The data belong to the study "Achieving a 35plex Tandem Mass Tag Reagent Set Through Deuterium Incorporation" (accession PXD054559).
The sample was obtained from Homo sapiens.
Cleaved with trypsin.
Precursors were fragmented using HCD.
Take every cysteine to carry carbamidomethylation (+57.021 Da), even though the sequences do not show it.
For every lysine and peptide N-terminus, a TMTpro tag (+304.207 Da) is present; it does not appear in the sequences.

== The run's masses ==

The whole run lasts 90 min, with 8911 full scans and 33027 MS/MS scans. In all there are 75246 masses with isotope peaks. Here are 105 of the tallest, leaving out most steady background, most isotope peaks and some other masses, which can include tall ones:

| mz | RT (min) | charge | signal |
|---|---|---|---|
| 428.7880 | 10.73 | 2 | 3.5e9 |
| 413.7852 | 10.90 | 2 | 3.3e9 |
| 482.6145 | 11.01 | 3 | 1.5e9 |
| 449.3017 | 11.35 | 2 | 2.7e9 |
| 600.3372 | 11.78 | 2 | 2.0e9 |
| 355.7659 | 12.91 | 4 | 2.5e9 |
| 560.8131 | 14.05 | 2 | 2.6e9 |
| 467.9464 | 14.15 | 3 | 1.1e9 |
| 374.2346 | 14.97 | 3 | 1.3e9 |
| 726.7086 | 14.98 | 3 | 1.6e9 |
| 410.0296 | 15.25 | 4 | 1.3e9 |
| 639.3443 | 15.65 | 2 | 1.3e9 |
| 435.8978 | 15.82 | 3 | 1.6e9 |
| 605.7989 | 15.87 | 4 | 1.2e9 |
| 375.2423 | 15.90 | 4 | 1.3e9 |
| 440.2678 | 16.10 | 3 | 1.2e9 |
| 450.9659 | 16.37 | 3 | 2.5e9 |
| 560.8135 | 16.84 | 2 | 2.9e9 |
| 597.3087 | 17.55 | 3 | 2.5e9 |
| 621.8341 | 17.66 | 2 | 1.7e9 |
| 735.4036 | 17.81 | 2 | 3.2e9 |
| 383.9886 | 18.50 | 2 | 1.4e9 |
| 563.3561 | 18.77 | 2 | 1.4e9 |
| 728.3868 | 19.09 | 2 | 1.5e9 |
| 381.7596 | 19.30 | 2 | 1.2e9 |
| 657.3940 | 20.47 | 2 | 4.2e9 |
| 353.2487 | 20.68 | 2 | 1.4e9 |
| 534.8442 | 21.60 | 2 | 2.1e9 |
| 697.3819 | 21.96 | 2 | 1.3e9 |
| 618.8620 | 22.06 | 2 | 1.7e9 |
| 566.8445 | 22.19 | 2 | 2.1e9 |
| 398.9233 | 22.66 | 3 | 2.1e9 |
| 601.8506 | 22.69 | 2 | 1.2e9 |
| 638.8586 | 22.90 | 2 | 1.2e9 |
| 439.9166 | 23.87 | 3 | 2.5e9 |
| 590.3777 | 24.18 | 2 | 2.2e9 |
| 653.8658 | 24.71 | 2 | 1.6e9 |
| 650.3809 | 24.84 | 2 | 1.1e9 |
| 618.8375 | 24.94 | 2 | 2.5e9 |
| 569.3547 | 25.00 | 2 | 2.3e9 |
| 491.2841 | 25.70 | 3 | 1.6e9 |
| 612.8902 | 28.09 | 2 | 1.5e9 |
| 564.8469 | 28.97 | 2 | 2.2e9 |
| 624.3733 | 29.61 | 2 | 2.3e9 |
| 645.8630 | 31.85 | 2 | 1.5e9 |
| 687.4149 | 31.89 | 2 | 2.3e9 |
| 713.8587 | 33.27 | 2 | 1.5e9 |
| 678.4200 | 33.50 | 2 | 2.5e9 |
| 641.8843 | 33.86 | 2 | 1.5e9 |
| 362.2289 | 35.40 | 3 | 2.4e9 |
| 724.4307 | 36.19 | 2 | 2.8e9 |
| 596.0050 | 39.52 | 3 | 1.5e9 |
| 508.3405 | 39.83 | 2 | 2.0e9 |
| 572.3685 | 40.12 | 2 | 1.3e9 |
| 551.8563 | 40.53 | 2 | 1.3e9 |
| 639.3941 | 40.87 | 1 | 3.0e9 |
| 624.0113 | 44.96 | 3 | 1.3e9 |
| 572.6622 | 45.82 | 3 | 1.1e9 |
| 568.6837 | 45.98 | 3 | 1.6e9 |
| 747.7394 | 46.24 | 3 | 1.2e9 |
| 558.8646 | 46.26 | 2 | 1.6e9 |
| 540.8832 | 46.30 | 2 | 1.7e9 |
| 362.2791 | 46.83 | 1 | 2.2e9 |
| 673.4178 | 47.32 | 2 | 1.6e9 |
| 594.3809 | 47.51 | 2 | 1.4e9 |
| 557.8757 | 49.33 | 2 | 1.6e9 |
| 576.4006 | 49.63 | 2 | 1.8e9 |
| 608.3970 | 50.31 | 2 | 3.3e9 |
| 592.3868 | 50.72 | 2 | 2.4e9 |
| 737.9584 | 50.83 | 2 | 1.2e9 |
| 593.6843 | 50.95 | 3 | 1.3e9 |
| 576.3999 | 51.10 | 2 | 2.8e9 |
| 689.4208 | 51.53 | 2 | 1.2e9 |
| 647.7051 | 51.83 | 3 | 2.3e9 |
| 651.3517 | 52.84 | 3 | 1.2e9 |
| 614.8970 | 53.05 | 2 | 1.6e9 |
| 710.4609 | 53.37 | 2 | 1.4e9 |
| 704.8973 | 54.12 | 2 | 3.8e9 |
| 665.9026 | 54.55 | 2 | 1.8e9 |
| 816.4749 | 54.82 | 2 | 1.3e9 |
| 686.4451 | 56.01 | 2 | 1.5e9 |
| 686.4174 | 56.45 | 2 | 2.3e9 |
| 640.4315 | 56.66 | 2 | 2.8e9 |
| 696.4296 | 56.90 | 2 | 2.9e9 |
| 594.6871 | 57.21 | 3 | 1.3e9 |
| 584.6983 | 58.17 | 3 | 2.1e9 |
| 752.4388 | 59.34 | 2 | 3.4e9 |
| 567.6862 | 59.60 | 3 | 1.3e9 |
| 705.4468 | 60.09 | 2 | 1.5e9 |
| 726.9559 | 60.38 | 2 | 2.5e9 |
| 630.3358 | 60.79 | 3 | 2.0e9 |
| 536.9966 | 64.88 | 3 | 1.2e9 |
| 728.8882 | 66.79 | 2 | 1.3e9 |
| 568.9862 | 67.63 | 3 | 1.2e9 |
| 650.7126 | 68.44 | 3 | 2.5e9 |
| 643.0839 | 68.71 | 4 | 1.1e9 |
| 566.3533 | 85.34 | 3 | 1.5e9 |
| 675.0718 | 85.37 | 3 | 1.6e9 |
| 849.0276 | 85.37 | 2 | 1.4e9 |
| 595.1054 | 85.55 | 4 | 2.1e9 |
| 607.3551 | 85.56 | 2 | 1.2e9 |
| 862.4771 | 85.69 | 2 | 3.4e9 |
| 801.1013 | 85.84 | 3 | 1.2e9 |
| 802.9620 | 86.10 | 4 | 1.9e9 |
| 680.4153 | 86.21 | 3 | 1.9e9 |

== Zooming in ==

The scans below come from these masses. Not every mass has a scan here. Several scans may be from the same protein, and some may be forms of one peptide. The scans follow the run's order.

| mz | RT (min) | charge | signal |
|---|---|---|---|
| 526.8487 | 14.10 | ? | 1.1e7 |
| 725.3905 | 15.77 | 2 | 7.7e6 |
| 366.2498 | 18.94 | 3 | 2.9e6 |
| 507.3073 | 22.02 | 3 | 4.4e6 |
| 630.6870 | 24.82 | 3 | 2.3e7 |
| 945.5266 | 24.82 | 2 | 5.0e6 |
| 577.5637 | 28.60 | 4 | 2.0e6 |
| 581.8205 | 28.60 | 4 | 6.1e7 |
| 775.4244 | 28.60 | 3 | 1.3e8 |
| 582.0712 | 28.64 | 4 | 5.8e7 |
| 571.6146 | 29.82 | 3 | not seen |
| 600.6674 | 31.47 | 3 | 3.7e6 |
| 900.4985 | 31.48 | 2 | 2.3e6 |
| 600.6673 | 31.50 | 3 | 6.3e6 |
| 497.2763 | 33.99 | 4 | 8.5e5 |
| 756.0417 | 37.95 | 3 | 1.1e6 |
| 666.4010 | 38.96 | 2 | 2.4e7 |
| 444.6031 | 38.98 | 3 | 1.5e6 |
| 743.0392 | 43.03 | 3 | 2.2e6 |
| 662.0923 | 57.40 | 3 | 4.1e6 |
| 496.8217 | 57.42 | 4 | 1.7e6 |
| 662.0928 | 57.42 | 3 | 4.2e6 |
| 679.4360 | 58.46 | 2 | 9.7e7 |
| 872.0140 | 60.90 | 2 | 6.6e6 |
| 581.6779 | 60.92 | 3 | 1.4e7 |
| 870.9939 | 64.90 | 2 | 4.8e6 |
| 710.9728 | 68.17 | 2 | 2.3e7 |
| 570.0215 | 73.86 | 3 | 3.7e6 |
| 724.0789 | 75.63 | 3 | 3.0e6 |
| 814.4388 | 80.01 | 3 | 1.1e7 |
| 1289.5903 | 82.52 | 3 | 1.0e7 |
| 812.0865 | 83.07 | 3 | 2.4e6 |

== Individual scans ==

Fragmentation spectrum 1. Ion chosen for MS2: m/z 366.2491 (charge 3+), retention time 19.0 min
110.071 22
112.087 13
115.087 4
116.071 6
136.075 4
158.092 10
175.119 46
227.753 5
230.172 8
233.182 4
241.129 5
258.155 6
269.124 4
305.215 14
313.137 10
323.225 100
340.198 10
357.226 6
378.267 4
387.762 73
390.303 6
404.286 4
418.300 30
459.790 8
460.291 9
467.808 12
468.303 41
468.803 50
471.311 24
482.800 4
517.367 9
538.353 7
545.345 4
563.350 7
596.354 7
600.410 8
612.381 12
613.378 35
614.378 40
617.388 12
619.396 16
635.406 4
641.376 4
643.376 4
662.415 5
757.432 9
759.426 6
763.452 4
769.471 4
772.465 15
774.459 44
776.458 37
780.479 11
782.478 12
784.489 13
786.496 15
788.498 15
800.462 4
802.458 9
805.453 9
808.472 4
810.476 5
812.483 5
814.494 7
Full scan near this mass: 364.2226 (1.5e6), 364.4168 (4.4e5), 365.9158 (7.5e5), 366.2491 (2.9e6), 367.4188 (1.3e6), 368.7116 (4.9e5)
Possible sequences: unidentified

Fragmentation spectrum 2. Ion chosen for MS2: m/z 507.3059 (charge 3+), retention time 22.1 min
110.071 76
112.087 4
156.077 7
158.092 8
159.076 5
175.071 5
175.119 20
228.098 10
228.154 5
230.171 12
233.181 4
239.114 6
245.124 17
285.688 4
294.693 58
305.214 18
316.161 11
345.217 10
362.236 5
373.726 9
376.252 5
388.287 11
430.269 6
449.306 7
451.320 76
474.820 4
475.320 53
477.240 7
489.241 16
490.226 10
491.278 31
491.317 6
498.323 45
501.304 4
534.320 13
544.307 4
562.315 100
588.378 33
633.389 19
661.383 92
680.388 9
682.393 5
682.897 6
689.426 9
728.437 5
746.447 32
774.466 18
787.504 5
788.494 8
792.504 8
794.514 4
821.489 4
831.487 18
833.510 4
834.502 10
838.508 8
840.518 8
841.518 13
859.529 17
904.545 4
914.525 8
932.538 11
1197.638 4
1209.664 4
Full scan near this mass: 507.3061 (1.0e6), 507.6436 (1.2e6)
Possible sequences:
* GEAVLGTHK [near certain]
From: Nucleolar and spindle-associated protein 1 (NUSAP1, Q9BXS6)
Labelled peaks: 451.32 -> y1 +K; 588.38 -> y2 +H; 294.69 -> y2++; 689.43 -> y3 +T; 345.22 -> y3++; 746.45 -> y4 +G; 373.73 -> y4++; 859.53 -> y5 +L; 430.27 -> y5++; 362.24 -> b1 +G; 491.28 -> b2 +E; 562.32 -> b3 +A; 661.38 -> b4 +V; 774.47 -> b5 +L; 831.49 -> b6 +G; 932.54 -> b7 +T; 728.44 -> y4-H2O; 841.52 -> y5-H2O; 544.31 -> b3-H2O; 914.53 -> b7-H2O; 534.32 -> a3; 633.39 -> a4; 904.55 -> a7; 501.30 -> precursor-H2O+++; 159.08 -> int(GT); 239.11 -> int(TH); 110.07 -> immonium H; 305.21 -> cleaved tag

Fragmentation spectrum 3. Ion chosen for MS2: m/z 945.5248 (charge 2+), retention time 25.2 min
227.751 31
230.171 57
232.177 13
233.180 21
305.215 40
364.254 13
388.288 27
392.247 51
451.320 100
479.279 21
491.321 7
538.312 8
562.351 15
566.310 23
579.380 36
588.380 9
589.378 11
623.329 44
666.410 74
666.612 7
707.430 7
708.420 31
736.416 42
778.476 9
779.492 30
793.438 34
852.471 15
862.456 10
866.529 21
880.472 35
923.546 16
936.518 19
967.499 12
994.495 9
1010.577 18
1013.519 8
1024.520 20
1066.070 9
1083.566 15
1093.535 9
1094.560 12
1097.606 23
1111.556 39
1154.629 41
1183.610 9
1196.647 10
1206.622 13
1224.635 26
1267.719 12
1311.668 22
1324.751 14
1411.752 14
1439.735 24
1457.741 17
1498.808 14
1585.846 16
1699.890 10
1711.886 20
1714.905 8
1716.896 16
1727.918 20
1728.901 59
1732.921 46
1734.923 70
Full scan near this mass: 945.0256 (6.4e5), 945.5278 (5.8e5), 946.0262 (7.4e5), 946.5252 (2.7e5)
Possible sequences:
* SSSGLGSSGSLSQK [near certain]
From: Mediator of RNA polymerase II transcription subunit 1 (MED1, Q15648)
Labelled peaks: 451.32 -> y1 +K; 579.38 -> y2 +Q; 666.41 -> y3 +S; 779.49 -> y4 +L; 866.53 -> y5 +S; 923.55 -> y6 +G; 1010.58 -> y7 +S; 1097.61 -> y8 +S; 1154.63 -> y9 +G; 1267.72 -> y10 +L; 1324.75 -> y11 +G; 1411.75 -> y12 +S; 1498.81 -> y13 +S; 392.25 -> b1 +S; 479.28 -> b2 +S; 566.31 -> b3 +S; 623.33 -> b4 +G; 736.42 -> b5 +L; 793.44 -> b6 +G; 880.47 -> b7 +S; 967.50 -> b8 +S; 1024.52 -> b9 +G; 1111.56 -> b10 +S; 1224.64 -> b11 +L; 1311.67 -> b12 +S; 1439.74 -> b13 +Q; 562.35 -> y2-NH3; 862.46 -> b7-H2O; 1093.54 -> b10-H2O; 1206.62 -> b11-H2O; 364.25 -> a1; 538.31 -> a3; 708.42 -> a5; 852.47 -> a7; 1083.57 -> a10; 1196.65 -> a11; 936.52 -> precursor-H2O++; 305.22 -> cleaved tag

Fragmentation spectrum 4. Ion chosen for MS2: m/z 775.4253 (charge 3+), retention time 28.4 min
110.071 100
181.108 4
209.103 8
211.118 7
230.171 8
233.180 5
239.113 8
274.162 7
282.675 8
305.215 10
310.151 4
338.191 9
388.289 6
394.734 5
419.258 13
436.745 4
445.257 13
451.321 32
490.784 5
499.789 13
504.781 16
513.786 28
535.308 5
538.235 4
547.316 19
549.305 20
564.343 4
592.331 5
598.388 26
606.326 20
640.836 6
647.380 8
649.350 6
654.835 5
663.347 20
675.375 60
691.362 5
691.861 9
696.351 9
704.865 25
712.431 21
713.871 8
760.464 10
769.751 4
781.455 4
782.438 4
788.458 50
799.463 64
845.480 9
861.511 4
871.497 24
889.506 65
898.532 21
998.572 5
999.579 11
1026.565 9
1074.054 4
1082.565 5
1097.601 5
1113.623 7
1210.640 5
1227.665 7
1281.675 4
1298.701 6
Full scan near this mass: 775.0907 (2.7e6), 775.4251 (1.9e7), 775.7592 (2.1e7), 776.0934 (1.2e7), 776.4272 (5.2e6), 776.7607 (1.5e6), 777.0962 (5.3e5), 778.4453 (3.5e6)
Possible sequences:
* NQQITHANNTVSNFK [near certain]
From: Heat shock protein 105 kDa (HSPH1, Q92598)
Labelled peaks: 451.32 -> y1 +K; 598.39 -> y2 +F; 712.43 -> y3 +N; 799.46 -> y4 +S; 898.53 -> y5 +V; 999.58 -> y6 +T; 1113.62 -> y7 +N; 1227.67 -> y8 +N; 1298.70 -> y9 +A; 419.26 -> b1 +N; 547.32 -> b2 +Q; 675.38 -> b3 +Q; 788.46 -> b4 +I; 889.51 -> b5 +T; 1026.57 -> b6 +H; 513.79 -> b6++; 1097.60 -> b7 +A; 549.31 -> b7++; 606.33 -> b8++ +N; 663.35 -> b9++ +N; 713.87 -> b10++ +T; 781.46 -> y4-H2O; 782.44 -> y4-NH3; 1210.64 -> y8-NH3; 1281.68 -> y9-NH3; 871.50 -> b5-H2O; 504.78 -> b6-H2O++; 654.84 -> b9-NH3++; 704.87 -> b10-H2O++; 647.38 -> a3; 760.46 -> a4; 861.51 -> a5; 998.57 -> a6; 769.75 -> precursor-NH3+++; 181.11 -> int(HA-CO); 209.10 -> int(HA); 211.12 -> int(TH-CO); 239.11 -> int(TH); 310.15 -> int(THA); 110.07 -> immonium H; 305.22 -> cleaved tag

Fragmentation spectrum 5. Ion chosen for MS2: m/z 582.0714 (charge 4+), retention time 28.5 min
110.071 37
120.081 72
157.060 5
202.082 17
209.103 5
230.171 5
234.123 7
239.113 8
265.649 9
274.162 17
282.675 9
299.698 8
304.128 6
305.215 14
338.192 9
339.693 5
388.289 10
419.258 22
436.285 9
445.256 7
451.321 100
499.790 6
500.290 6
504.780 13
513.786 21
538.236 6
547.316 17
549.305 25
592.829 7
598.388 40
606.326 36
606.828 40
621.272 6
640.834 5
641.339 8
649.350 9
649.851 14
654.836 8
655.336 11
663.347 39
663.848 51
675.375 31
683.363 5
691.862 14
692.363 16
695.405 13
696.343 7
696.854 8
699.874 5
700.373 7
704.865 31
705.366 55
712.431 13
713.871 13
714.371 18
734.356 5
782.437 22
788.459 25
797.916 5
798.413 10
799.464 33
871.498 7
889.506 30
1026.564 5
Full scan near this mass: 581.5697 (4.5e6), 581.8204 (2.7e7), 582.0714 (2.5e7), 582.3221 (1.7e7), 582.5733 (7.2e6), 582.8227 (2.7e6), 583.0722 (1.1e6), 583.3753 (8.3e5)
Possible sequences:
* NQQITHANNTVSNFK selected as M+1 [near certain]
From: Heat shock protein 105 kDa (HSPH1, Q92598)
Labelled peaks: 451.32 -> y1 +K; 598.39 -> y2 +F; 299.70 -> y2++; 712.43 -> y3 +N; 799.46 -> y4 +S; 500.29 -> y6++ +TV; 649.85 -> y9++ +ANN; 419.26 -> b1 +N; 547.32 -> b2 +Q; 675.38 -> b3 +Q; 788.46 -> b4 +I; 889.51 -> b5 +T; 1026.56 -> b6 +H; 513.79 -> b6++; 549.31 -> b7++ +A; 606.33 -> b8++ +N; 663.35 -> b9++ +N; 713.87 -> b10++ +T; 695.41 -> y3-NH3; 782.44 -> y4-NH3; 641.34 -> y9-NH3++; 871.50 -> b5-H2O; 504.78 -> b6-H2O++; 654.84 -> b9-NH3++; 704.87 -> b10-H2O++; 797.92 -> b12-H2O++; 798.41 -> b12-NH3++; 202.08 -> int(SN); 209.10 -> int(HA); 239.11 -> int(TH); 110.07 -> immonium H; 120.08 -> immonium F; 305.22 -> cleaved tag; 606.83 -> b8++ iso1; 655.34 -> b9-NH3++ iso1; 663.85 -> b9++ iso1; 705.37 -> b10-H2O++ iso1; 714.37 -> b10++ iso1

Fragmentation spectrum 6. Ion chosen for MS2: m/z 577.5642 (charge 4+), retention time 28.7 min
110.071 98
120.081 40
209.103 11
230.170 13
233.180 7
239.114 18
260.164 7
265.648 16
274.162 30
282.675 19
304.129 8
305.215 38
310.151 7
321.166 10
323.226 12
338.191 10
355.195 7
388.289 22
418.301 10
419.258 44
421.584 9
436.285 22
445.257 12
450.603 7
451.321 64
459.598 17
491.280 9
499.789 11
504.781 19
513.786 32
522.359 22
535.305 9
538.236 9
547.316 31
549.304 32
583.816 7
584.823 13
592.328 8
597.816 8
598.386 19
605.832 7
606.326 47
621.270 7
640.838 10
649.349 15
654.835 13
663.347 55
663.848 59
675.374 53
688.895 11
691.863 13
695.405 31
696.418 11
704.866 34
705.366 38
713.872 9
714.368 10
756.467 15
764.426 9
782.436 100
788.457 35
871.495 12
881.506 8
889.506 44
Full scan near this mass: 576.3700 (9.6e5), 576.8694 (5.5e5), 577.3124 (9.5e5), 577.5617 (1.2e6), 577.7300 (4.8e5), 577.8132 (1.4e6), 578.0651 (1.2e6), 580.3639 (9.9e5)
Against scan 4, this peptide measures about 17.03 Da lighter. Recurring here: that scan's b5, b6++, b7++, b8++, b9++, b10++, y1 and y2. Moved by the same mass: that scan's y3 to 695.41, y4 to 782.44, y5 to 881.51.
Possible sequences:
* NQQITHANNTVSN[Ammonia-loss]FK [likely]
From: Heat shock protein 105 kDa (HSPH1, Q92598), if the peptide is right
Labelled peaks: 451.32 -> y1 +K; 598.39 -> y2 +F; 695.41 -> y3 +N[Ammonia-loss]; 782.44 -> y4 +S; 881.51 -> y5 +V; 419.26 -> b1 +N; 547.32 -> b2 +Q; 675.37 -> b3 +Q; 788.46 -> b4 +I; 889.51 -> b5 +T; 513.79 -> b6++ +H; 549.30 -> b7++ +A; 606.33 -> b8++ +N; 663.35 -> b9++ +N; 713.87 -> b10++ +T; 764.43 -> y4-H2O; 871.50 -> b5-H2O; 504.78 -> b6-H2O++; 597.82 -> b8-NH3++; 654.84 -> b9-NH3++; 704.87 -> b10-H2O++; 209.10 -> int(HA); 239.11 -> int(TH); 310.15 -> int(THA); 110.07 -> immonium H; 120.08 -> immonium F; 305.22 -> cleaved tag; 663.85 -> b9++ iso1; 705.37 -> b10-H2O++ iso1; 714.37 -> b10++ iso1

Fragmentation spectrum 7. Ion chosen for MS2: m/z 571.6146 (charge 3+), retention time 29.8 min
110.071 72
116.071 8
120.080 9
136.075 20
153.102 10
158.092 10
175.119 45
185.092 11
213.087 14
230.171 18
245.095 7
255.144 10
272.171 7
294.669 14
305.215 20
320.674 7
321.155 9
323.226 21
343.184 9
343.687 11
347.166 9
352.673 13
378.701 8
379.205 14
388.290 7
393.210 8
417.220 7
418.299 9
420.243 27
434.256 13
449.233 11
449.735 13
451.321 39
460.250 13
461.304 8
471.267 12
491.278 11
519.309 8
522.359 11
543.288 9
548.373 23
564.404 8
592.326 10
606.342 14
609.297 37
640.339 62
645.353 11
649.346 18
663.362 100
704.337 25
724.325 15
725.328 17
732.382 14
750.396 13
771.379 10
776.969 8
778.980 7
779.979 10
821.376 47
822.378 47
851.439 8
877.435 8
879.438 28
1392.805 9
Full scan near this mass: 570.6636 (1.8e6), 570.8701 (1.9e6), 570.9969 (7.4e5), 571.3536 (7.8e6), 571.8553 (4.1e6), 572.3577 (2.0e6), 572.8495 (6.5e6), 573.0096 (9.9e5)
Possible sequences:
* DVSGPMPDSYSPR selected as M+1 [near certain]
From: Valine--tRNA ligase (VARS1, P26640)
Labelled peaks: 175.12 -> y1 +R; 272.17 -> y2 +P; 609.30 -> y5 +SYS; 724.33 -> y6 +D; 821.38 -> y7 +P; 420.24 -> b1 +D; 519.31 -> b2 +V; 606.34 -> b3 +S; 663.36 -> b4 +G; 158.09 -> y1-NH3; 255.14 -> y2-NH3; 645.35 -> b4-H2O; 136.08 -> immonium Y; 305.22 -> cleaved tag; 725.33 -> y6 iso1; 822.38 -> y7 iso1

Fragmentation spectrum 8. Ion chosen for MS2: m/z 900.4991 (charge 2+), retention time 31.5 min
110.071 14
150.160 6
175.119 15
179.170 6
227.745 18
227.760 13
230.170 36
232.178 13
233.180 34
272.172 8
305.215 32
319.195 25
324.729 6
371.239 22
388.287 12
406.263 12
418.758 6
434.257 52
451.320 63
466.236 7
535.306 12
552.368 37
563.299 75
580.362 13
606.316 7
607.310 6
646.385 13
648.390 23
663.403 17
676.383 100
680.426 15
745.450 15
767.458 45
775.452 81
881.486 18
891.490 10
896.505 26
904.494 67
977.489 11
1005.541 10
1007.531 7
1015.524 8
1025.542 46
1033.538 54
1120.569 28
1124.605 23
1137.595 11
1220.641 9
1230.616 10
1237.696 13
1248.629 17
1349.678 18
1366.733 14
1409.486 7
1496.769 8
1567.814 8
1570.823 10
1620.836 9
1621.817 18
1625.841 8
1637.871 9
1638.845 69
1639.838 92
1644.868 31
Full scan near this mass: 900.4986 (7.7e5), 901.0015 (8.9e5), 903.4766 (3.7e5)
Possible sequences:
* EELVEESQTK [near certain]
From: Pseudouridine-5'-phosphatase (PUDP, Q08623)
Labelled peaks: 451.32 -> y1 +K; 552.37 -> y2 +T; 680.43 -> y3 +Q; 767.46 -> y4 +S; 896.51 -> y5 +E; 1025.54 -> y6 +E; 1124.61 -> y7 +V; 1237.70 -> y8 +L; 1366.73 -> y9 +E; 434.26 -> b1 +E; 563.30 -> b2 +E; 676.38 -> b3 +L; 775.45 -> b4 +V; 904.49 -> b5 +E; 1033.54 -> b6 +E; 1120.57 -> b7 +S; 1248.63 -> b8 +Q; 1349.68 -> b9 +T; 663.40 -> y3-NH3; 1007.53 -> y6-H2O; 1015.52 -> b6-H2O; 1230.62 -> b8-H2O; 406.26 -> a1; 535.31 -> a2; 648.39 -> a3; 1005.54 -> a6; 891.49 -> precursor-H2O++; 305.22 -> cleaved tag

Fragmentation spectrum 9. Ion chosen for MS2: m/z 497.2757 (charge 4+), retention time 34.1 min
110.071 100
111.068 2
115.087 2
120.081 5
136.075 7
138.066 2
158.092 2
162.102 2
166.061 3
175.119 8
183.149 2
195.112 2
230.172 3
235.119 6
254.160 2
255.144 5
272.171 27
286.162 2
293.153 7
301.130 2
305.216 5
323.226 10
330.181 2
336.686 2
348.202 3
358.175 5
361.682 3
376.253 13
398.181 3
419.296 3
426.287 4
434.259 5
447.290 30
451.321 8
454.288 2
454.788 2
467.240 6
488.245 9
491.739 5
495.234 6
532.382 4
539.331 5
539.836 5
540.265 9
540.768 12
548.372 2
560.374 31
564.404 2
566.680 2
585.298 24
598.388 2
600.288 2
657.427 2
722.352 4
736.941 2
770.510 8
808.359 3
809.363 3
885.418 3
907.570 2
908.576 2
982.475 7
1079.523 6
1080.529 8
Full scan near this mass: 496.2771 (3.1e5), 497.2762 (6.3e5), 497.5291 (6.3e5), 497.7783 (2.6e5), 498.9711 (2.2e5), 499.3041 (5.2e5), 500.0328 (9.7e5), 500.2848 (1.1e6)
Possible sequences:
* AAIPLHPPYHPSEPR [near certain]
From: Centrosomal protein of 95 kDa (CEP95, Q96GE4)
Labelled peaks: 175.12 -> y1 +R; 272.17 -> y2 +P; 488.25 -> y4 +SE; 585.30 -> y5 +P; 293.15 -> y5++; 722.35 -> y6 +H; 361.68 -> y6++; 885.42 -> y7 +Y; 982.48 -> y8 +P; 491.74 -> y8++; 1079.52 -> y9 +P; 540.27 -> y9++; 376.25 -> b1 +A; 447.29 -> b2 +A; 560.37 -> b3 +I; 657.43 -> b4 +P; 770.51 -> b5 +L; 907.57 -> b6 +H; 454.29 -> b6++; 158.09 -> y1-NH3; 254.16 -> y2-H2O; 255.14 -> y2-NH3; 600.29 -> y10-NH3++; 419.30 -> a2; 532.38 -> a3; 195.11 -> int(PP); 235.12 -> int(HP); 301.13 -> int(YH); 348.20 -> int(PLH); 358.18 -> int(PPY); 398.18 -> int(PYH); 495.23 -> int(HPPY); 110.07 -> immonium H; 136.08 -> immonium Y; 305.22 -> cleaved tag; 454.79 -> b6++ iso1; 908.58 -> b6 iso1; 1080.53 -> y9 iso1

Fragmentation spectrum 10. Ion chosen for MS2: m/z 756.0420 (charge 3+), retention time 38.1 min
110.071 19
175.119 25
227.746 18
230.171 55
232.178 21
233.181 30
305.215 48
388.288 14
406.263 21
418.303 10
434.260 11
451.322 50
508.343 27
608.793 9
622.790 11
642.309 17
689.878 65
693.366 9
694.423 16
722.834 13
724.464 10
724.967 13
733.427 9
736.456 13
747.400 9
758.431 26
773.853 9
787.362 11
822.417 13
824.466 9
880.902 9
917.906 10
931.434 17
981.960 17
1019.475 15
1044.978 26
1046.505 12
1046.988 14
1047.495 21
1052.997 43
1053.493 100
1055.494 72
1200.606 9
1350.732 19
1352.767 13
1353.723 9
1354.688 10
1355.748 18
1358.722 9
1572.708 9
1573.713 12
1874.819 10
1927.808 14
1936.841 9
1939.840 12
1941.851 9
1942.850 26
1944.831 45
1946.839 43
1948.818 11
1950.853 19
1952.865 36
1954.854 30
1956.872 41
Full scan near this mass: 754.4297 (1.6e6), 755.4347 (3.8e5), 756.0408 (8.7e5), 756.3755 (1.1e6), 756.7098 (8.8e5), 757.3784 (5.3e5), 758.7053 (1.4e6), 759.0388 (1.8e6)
Possible sequences:
* TTGEENGVEAEEWGK with a sodium ion in place of a proton (+21.982 Da); the site is not settled [toss-up]
From: Dynamin-1-like protein (DNM1L, O00429), if the peptide is right
Labelled peaks: 451.32 -> y1 +K; 508.34 -> y2 +G; 694.42 -> y3 +W; 406.26 -> b1 +T; 822.42 -> b5; 1572.71 -> b12; 305.22 -> cleaved tag; 1573.71 -> b12 iso1

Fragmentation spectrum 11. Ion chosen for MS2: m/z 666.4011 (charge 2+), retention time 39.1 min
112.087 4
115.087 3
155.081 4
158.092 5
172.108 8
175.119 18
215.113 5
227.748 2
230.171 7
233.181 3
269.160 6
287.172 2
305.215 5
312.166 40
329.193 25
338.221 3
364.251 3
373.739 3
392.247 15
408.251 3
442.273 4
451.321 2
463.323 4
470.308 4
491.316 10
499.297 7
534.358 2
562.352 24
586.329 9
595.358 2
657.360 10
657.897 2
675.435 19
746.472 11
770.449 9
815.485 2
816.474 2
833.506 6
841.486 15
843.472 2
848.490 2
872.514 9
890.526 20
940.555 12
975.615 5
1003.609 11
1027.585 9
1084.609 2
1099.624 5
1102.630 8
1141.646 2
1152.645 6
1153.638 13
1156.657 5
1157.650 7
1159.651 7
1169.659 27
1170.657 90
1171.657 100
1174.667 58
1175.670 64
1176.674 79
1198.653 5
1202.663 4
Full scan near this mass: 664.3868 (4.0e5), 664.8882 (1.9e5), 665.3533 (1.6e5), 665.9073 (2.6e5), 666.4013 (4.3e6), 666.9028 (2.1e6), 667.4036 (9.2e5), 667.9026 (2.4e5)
Possible sequences:
* SVALASGLPGR [near certain]
From: GRIP and coiled-coil domain-containing protein 1 (GCC1, Q96CN9)
Labelled peaks: 175.12 -> y1 +R; 329.19 -> y3 +PG; 442.27 -> y4 +L; 499.30 -> y5 +G; 586.33 -> y6 +S; 657.36 -> y7 +A; 770.45 -> y8 +L; 841.49 -> y9 +A; 940.56 -> y10 +V; 392.25 -> b1 +S; 491.32 -> b2 +V; 562.35 -> b3 +A; 675.44 -> b4 +L; 746.47 -> b5 +A; 833.51 -> b6 +S; 890.53 -> b7 +G; 1003.61 -> b8 +L; 158.09 -> y1-NH3; 215.11 -> y2-NH3; 312.17 -> y3-NH3; 815.49 -> b6-H2O; 872.51 -> b7-H2O; 364.25 -> a1; 463.32 -> a2; 534.36 -> a3; 975.62 -> a8; 112.09 -> immonium R-NH3; 305.22 -> cleaved tag

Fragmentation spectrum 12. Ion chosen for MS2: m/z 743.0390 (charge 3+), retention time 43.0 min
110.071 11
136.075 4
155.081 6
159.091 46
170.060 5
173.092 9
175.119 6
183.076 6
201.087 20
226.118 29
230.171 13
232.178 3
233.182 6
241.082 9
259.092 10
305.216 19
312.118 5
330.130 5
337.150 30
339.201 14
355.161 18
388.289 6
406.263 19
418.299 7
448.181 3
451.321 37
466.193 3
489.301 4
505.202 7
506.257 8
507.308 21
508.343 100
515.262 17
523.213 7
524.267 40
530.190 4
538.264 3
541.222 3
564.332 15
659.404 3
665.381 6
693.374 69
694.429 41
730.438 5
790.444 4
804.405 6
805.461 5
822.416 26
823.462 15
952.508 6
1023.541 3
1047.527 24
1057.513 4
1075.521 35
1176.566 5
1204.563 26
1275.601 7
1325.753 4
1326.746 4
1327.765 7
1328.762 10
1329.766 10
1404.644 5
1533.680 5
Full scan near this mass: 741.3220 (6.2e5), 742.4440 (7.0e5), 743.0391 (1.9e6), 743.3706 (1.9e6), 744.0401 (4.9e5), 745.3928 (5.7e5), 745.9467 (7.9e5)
Possible sequences:
* TTGEEN[Ammonia-loss]GVEAEEWGK [likely]
From: Dynamin-1-like protein (DNM1L, O00429), if the peptide is right
Labelled peaks: 451.32 -> y1 +K; 508.34 -> y2 +G; 823.46 -> y4 +EW; 952.51 -> y5 +E; 1023.54 -> y6 +A; 406.26 -> b1 +T; 507.31 -> b2 +T; 564.33 -> b3 +G; 693.37 -> b4 +E; 822.42 -> b5 +E; 1075.52 -> b8 +N[Ammonia-loss]GV; 1204.56 -> b9 +E; 1275.60 -> b10 +A; 1404.64 -> b11 +E; 1533.68 -> b12 +E; 339.20 -> y3-NH3++; 805.46 -> y4-H2O; 489.30 -> b2-H2O; 804.41 -> b5-H2O; 1057.51 -> b8-H2O; 665.38 -> a4; 1047.53 -> a8; 1176.57 -> a9; 173.09 -> int(EA-CO); 183.08 -> int(EA-H2O); 201.09 -> int(EA); 241.08 -> int(EE-H2O); 259.09 -> int(EE); 312.12 -> int(EAE-H2O); 330.13 -> int(EAE); 159.09 -> immonium W; 305.22 -> cleaved tag

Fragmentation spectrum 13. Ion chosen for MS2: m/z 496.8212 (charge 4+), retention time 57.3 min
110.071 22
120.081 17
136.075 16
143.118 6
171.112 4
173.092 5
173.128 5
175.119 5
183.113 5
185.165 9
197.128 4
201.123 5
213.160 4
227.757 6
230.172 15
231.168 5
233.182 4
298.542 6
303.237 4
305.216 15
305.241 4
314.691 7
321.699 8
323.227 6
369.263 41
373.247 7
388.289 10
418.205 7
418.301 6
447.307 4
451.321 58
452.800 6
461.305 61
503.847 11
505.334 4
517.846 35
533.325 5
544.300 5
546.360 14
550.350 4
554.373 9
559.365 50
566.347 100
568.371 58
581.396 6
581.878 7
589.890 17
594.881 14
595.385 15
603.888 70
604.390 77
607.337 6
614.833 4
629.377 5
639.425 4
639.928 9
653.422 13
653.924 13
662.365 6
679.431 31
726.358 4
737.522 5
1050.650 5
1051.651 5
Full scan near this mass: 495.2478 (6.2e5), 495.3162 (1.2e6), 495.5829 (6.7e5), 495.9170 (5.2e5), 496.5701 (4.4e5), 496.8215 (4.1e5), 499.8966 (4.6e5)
Possible sequences:
* KPSLTAVIDK [near certain]
From: Mediator of RNA polymerase II transcription subunit 1 (MED1, Q15648)
Labelled peaks: 451.32 -> y1 +K; 566.35 -> y2 +D; 679.43 -> y3 +I; 737.52 -> b1 +K; 369.26 -> b1++; 461.31 -> b3++ +PS; 517.85 -> b4++ +L; 568.37 -> b5++ +T; 603.89 -> b6++ +A; 653.42 -> b7++ +V; 559.37 -> b5-H2O++; 594.88 -> b6-H2O++; 143.12 -> int(AV-CO); 171.11 -> int(AV); 173.09 -> int(TA); 173.13 -> int(SL-CO); 183.11 -> int(SL-H2O); 185.17 -> int(VI-CO); 201.12 -> int(SL); 213.16 -> int(VI); 305.22 -> cleaved tag; 595.39 -> b6-H2O++ iso1; 604.39 -> b6++ iso1; 653.92 -> b7++ iso1

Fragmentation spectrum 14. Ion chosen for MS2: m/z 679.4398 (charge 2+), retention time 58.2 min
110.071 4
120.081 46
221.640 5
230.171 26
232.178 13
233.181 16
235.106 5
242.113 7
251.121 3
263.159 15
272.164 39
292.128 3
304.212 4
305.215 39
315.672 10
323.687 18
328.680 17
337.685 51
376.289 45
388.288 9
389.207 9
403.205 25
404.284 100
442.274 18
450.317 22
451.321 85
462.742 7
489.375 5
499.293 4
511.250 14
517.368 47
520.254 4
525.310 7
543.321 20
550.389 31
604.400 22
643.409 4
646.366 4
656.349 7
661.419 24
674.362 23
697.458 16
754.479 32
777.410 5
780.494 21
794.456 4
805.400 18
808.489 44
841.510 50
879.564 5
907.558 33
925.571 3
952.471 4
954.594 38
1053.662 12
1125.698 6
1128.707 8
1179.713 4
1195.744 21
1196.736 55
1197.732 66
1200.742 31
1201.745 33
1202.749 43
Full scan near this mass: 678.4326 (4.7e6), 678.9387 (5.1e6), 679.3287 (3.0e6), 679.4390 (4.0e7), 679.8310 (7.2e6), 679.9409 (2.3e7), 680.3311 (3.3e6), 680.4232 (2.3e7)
Possible sequences:
* VISGFVK [near certain]
From: Nucleolar complex protein 3 homolog (NOC3L, Q8WTT2)
Labelled peaks: 451.32 -> y1 +K; 550.39 -> y2 +V; 697.46 -> y3 +F; 754.48 -> y4 +G; 841.51 -> y5 +S; 954.59 -> y6 +I; 404.28 -> b1 +V; 517.37 -> b2 +I; 604.40 -> b3 +S; 661.42 -> b4 +G; 808.49 -> b5 +F; 907.56 -> b6 +V; 643.41 -> b4-H2O; 376.29 -> a1; 489.38 -> a2; 780.49 -> a5; 879.56 -> a6; 292.13 -> int(SGF); 120.08 -> immonium F; 305.22 -> cleaved tag

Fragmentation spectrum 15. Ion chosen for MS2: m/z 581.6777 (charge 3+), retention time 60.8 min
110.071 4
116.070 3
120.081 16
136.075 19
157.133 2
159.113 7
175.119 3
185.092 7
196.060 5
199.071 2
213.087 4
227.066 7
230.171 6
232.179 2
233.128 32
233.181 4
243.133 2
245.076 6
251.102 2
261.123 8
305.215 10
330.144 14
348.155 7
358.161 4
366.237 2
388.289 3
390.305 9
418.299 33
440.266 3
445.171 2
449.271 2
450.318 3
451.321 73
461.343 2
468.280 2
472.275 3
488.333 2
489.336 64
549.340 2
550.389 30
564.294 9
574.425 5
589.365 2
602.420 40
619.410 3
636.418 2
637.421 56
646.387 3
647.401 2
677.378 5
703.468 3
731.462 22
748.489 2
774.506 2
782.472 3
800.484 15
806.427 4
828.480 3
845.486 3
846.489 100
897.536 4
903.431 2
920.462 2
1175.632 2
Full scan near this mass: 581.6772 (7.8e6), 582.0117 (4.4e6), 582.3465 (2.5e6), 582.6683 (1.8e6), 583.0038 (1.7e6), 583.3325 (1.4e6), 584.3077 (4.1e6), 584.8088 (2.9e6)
Possible sequences:
* IAIEDPYSVK [near certain]
From: Terminal uridylyltransferase 7 (TUT7, Q5VYS8)
Labelled peaks: 451.32 -> y1 +K; 550.39 -> y2 +V; 637.42 -> y3 +S; 800.48 -> y4 +Y; 897.54 -> y5 +P; 449.27 -> y5++; 418.30 -> b1 +I; 489.34 -> b2 +A; 602.42 -> b3 +I; 731.46 -> b4 +E; 846.49 -> b5 +D; 619.41 -> y3-H2O; 782.47 -> y4-H2O; 440.27 -> y5-H2O++; 828.48 -> b5-H2O; 1175.63 -> b8-H2O; 390.31 -> a1; 461.34 -> a2; 574.43 -> a3; 703.47 -> a4; 185.09 -> int(DP-CO); 213.09 -> int(DP); 227.07 -> int(ED-H2O); 233.13 -> int(PY-CO); 243.13 -> int(IE); 245.08 -> int(ED); 251.10 -> int(YS); 261.12 -> int(PY); 330.14 -> int(PYS-H2O); 348.16 -> int(PYS); 358.16 -> int(IED); 136.08 -> immonium Y; 305.22 -> cleaved tag

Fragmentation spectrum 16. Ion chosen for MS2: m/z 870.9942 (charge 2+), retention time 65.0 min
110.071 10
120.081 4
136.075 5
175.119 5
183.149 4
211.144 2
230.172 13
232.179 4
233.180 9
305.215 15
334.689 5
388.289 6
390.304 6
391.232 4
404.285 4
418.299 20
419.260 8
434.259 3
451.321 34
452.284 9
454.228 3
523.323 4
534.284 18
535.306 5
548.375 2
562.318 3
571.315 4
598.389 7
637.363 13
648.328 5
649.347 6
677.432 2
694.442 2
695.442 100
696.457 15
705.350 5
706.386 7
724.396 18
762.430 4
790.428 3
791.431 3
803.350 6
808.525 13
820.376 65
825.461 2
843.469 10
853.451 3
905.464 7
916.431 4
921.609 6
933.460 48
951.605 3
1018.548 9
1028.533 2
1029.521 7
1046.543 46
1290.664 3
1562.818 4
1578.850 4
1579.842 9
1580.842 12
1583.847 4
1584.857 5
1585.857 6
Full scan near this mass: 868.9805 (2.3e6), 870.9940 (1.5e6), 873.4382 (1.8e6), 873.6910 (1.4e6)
Possible sequences:
* NDNGDLLPFK [near certain]
From: 1-acyl-sn-glycerol-3-phosphate acyltransferase beta (AGPAT2, O15120)
Labelled peaks: 451.32 -> y1 +K; 598.39 -> y2 +F; 695.44 -> y3 +P; 808.53 -> y4 +L; 921.61 -> y5 +L; 419.26 -> b1 +N; 534.28 -> b2 +D; 648.33 -> b3 +N; 705.35 -> b4 +G; 820.38 -> b5 +D; 933.46 -> b6 +L; 1046.54 -> b7 +L; 1290.66 -> b9 +PF; 677.43 -> y3-H2O; 803.35 -> b5-NH3; 916.43 -> b6-NH3; 1028.53 -> b7-H2O; 1029.52 -> b7-NH3; 905.46 -> a6; 1018.55 -> a7; 183.15 -> int(LP-CO); 211.14 -> int(LP); 120.08 -> immonium F; 305.22 -> cleaved tag

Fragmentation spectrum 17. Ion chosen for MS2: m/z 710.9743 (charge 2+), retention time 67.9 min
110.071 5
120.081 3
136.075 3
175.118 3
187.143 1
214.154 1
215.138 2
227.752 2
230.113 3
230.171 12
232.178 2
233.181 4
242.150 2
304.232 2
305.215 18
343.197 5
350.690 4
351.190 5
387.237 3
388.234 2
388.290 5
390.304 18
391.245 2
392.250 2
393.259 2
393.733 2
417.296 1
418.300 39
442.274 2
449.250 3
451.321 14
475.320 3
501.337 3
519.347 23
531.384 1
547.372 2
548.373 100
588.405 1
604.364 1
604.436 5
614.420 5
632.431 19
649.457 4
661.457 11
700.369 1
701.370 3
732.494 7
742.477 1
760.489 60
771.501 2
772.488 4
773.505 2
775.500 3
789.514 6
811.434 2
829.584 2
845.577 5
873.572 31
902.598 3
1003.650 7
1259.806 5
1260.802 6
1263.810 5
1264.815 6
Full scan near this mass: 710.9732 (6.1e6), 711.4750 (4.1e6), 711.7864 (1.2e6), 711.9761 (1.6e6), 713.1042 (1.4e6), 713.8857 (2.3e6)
Possible sequences:
* ITIQIPK [very likely]
* LTIQLPK [long shot]
The sequence fits with Ile and with Leu.
From: Mediator of RNA polymerase II transcription subunit 1 (MED1, Q15648) (or a close relative)
Labelled peaks, taking the likeliest candidate: 451.32 -> y1 +K; 548.37 -> y2 +P; 661.46 -> y3 +I; 789.51 -> y4 +Q; 902.60 -> y5 +I; 1003.65 -> y6 +T; 418.30 -> b1 +I; 519.35 -> b2 +T; 632.43 -> b3 +I; 760.49 -> b4 +Q; 873.57 -> b5 +I; 771.50 -> y4-H2O; 772.49 -> y4-NH3; 501.34 -> b2-H2O; 614.42 -> b3-H2O; 742.48 -> b4-H2O; 390.30 -> a1; 604.44 -> a3; 732.49 -> a4; 845.58 -> a5; 187.14 -> int(TI-CO); 214.15 -> int(IQ-CO); 215.14 -> int(TI); 242.15 -> int(IQ); 343.20 -> int(TIQ); 305.22 -> cleaved tag

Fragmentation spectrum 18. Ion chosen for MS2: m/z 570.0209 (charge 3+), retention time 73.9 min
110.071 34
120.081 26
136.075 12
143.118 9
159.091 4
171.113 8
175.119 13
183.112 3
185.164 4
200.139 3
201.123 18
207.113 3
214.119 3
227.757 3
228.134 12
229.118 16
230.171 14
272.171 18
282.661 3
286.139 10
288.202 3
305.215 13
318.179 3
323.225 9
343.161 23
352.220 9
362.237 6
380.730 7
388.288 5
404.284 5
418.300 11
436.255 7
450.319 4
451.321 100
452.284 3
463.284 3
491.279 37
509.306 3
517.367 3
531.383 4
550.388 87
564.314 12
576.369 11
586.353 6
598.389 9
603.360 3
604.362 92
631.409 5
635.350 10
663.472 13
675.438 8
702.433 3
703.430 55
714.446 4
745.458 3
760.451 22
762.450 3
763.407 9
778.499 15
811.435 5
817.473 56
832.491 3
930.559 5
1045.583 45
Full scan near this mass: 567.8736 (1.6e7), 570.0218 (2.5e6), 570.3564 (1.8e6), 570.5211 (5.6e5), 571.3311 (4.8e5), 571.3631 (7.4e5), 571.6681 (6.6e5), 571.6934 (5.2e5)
Possible sequences:
* GELVGGLDIVK [near certain]
From: Glutaredoxin-3 (GLRX3, O76003)
Labelled peaks: 451.32 -> y1 +K; 550.39 -> y2 +V; 663.47 -> y3 +I; 778.50 -> y4 +D; 362.24 -> b1 +G; 491.28 -> b2 +E; 604.36 -> b3 +L; 703.43 -> b4 +V; 760.45 -> b5 +G; 817.47 -> b6 +G; 930.56 -> b7 +L; 1045.58 -> b8 +D; 586.35 -> b3-H2O; 463.28 -> a2; 576.37 -> a3; 675.44 -> a4; 143.12 -> int(GL-CO); 171.11 -> int(GL); 201.12 -> int(LD-CO); 214.12 -> int(VGG); 228.13 -> int(GGL); 229.12 -> int(LD); 286.14 -> int(GLD); 343.16 -> int(GGLD); 305.22 -> cleaved tag

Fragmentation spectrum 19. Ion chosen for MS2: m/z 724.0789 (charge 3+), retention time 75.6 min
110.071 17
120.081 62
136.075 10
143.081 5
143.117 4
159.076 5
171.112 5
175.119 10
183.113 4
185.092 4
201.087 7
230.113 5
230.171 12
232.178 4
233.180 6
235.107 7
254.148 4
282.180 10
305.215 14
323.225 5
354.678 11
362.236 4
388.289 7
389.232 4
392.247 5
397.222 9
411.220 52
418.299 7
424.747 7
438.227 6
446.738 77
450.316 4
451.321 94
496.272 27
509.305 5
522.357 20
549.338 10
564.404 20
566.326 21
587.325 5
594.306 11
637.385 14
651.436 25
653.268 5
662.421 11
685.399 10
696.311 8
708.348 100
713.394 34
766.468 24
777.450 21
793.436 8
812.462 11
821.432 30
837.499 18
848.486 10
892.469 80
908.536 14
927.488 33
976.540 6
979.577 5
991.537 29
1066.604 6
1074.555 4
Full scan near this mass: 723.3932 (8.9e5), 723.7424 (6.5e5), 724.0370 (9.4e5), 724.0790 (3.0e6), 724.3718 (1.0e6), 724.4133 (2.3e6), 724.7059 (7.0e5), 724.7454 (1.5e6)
Possible sequences:
* SSDNIAVLSAAADSIK [near certain]
From: WD repeat-containing protein 3 (WDR3, Q9UNX4)
Labelled peaks: 451.32 -> y1 +K; 564.40 -> y2 +I; 651.44 -> y3 +S; 766.47 -> y4 +D; 837.50 -> y5 +A; 908.54 -> y6 +A; 979.58 -> y7 +A; 1066.60 -> y8 +S; 392.25 -> b1 +S; 594.31 -> b3 +SD; 708.35 -> b4 +N; 821.43 -> b5 +I; 892.47 -> b6 +A; 991.54 -> b7 +V; 793.44 -> a5; 143.08 -> int(AA); 143.12 -> int(AV-CO); 159.08 -> int(SA); 171.11 -> int(AV); 230.11 -> int(SAA); 305.22 -> cleaved tag

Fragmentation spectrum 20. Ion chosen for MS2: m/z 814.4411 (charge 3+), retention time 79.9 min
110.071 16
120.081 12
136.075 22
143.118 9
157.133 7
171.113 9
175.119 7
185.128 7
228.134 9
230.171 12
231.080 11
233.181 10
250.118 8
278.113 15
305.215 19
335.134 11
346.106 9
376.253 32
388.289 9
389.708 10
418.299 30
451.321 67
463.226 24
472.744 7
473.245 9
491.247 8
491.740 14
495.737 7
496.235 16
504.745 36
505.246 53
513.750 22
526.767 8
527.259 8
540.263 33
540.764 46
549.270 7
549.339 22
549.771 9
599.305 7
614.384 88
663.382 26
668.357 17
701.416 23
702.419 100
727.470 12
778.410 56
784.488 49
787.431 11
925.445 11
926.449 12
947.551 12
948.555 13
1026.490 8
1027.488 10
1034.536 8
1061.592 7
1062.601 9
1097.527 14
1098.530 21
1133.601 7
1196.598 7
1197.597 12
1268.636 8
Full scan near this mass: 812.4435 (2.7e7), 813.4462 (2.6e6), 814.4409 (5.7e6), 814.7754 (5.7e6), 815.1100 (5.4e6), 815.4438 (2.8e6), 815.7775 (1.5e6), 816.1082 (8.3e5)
Possible sequences:
* LMNDM[Oxidation]TAVALNYGIYK [near certain]
From: Heat shock protein 105 kDa (HSPH1, Q92598)
Labelled peaks: 451.32 -> y1 +K; 614.38 -> y2 +Y; 727.47 -> y3 +I; 784.49 -> y4 +G; 947.55 -> y5 +Y; 1061.59 -> y6 +N; 418.30 -> b1 +L; 549.34 -> b2 +M; 663.38 -> b3 +N; 778.41 -> b4 +D; 925.45 -> b5 +M[Oxidation]; 1026.49 -> b6 +T; 1097.53 -> b7 +A; 1196.60 -> b8 +V; 335.13 -> int(NYG); 136.08 -> immonium Y; 305.22 -> cleaved tag; 926.45 -> b5 iso1; 948.56 -> y5 iso1; 1027.49 -> b6 iso1; 1062.60 -> y6 iso1

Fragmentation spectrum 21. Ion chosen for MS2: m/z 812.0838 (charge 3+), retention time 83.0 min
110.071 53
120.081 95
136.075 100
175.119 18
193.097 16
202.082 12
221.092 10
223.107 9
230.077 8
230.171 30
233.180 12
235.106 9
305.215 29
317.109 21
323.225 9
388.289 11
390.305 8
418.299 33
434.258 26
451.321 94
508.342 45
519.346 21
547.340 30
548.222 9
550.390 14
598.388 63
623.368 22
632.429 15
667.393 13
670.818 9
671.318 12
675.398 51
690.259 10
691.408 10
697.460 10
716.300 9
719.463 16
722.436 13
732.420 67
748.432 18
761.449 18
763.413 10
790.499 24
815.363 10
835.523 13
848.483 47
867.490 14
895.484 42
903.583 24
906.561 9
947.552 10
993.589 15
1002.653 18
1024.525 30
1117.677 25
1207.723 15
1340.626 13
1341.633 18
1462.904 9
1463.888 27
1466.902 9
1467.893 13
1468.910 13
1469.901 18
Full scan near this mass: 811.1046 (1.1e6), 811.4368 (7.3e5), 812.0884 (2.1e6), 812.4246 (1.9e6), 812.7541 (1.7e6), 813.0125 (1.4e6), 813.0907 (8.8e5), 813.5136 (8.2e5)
Possible sequences:
* ELQGYESNDFVSYFK [near certain]
From: Scinderin (SCIN, Q9Y6U3)
Labelled peaks: 451.32 -> y1 +K; 598.39 -> y2 +F; 761.45 -> y3 +Y; 848.48 -> y4 +S; 947.55 -> y5 +V; 434.26 -> b1 +E; 547.34 -> b2 +L; 675.40 -> b3 +Q; 732.42 -> b4 +G; 895.48 -> b5 +Y; 1024.53 -> b6 +E; 1340.63 -> b9 +SND; 519.35 -> a2; 867.49 -> a5; 193.10 -> int(GY-CO); 202.08 -> int(SN); 221.09 -> int(GY); 230.08 -> int(ND); 317.11 -> int(SND); 120.08 -> immonium F; 136.08 -> immonium Y; 305.22 -> cleaved tag; 1341.63 -> b9 iso1

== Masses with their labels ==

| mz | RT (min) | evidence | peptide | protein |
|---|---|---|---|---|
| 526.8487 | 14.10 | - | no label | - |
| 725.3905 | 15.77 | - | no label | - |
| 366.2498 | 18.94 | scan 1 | no label | - |
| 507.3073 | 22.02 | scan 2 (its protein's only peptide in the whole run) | GEAVLGTHK | NUSAP1 (rests on one peptide) |
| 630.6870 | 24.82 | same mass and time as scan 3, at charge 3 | SSSGLGSSGSLSQK | MED1 |
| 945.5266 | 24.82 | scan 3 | SSSGLGSSGSLSQK | MED1 |
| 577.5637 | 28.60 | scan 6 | NQQITHANNTVSN[Ammonia-loss]FK (uncertain) | HSPH1, if the peptide is right |
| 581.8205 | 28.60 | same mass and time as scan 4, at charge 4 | NQQITHANNTVSNFK | HSPH1 |
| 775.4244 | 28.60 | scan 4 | NQQITHANNTVSNFK | HSPH1 |
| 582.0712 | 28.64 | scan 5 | NQQITHANNTVSNFK selected as M+1 | HSPH1 |
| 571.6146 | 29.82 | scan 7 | DVSGPMPDSYSPR selected as M+1 | VARS1 |
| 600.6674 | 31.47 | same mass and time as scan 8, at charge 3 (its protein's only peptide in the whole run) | EELVEESQTK | PUDP (rests on one peptide) |
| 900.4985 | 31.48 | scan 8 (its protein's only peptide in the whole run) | EELVEESQTK | PUDP (rests on one peptide) |
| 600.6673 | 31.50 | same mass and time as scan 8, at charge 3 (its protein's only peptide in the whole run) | EELVEESQTK | PUDP (rests on one peptide) |
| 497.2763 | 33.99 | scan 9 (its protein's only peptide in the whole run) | AAIPLHPPYHPSEPR | CEP95 (rests on one peptide) |
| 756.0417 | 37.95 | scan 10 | TTGEENGVEAEEWGK with a sodium ion in place of a proton (+21.982 Da); the site is not settled (only a guess) | DNM1L, if the peptide is right |
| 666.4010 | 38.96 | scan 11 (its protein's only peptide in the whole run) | SVALASGLPGR | GCC1 (rests on one peptide) |
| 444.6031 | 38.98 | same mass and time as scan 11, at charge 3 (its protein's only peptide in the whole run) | SVALASGLPGR | GCC1 (rests on one peptide) |
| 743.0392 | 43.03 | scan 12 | TTGEEN[Ammonia-loss]GVEAEEWGK (uncertain) | DNM1L, if the peptide is right |
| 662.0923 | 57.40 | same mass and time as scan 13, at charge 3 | KPSLTAVIDK | MED1 |
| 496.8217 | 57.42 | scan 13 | KPSLTAVIDK | MED1 |
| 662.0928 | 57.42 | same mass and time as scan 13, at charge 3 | KPSLTAVIDK | MED1 |
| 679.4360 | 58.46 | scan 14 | VISGFVK | NOC3L |
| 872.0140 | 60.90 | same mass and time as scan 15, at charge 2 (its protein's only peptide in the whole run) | IAIEDPYSVK | TUT7 (rests on one peptide) |
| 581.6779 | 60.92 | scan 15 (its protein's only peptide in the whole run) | IAIEDPYSVK | TUT7 (rests on one peptide) |
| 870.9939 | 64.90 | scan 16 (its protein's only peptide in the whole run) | NDNGDLLPFK | AGPAT2 (rests on one peptide) |
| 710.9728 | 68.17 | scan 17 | ITIQIPK | MED1 (or a close relative) |
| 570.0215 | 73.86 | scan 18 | GELVGGLDIVK | GLRX3 |
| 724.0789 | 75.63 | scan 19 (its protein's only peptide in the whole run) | SSDNIAVLSAAADSIK | WDR3 (rests on one peptide) |
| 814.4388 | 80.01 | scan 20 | LMNDM[Oxidation]TAVALNYGIYK | HSPH1 |
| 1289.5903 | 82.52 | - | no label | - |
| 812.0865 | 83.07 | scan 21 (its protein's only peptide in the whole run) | ELQGYESNDFVSYFK | SCIN (rests on one peptide) |

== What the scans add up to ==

- Scans 3, 13 and 17: 3 peptides of Mediator of RNA polymerase II transcription subunit 1 (MED1, Q15648). These scans cover residues 1063-1069, 1245-1258 and 1300-1309 of its 1581 residues. 1 of the peptides could also come from a close relative.
- Scans 4, 5 and 20: 2 peptides of Heat shock protein 105 kDa (HSPH1, Q92598). These scans cover residues 54-68 and 170-185 of its 858 residues. Scan 6 may belong here too.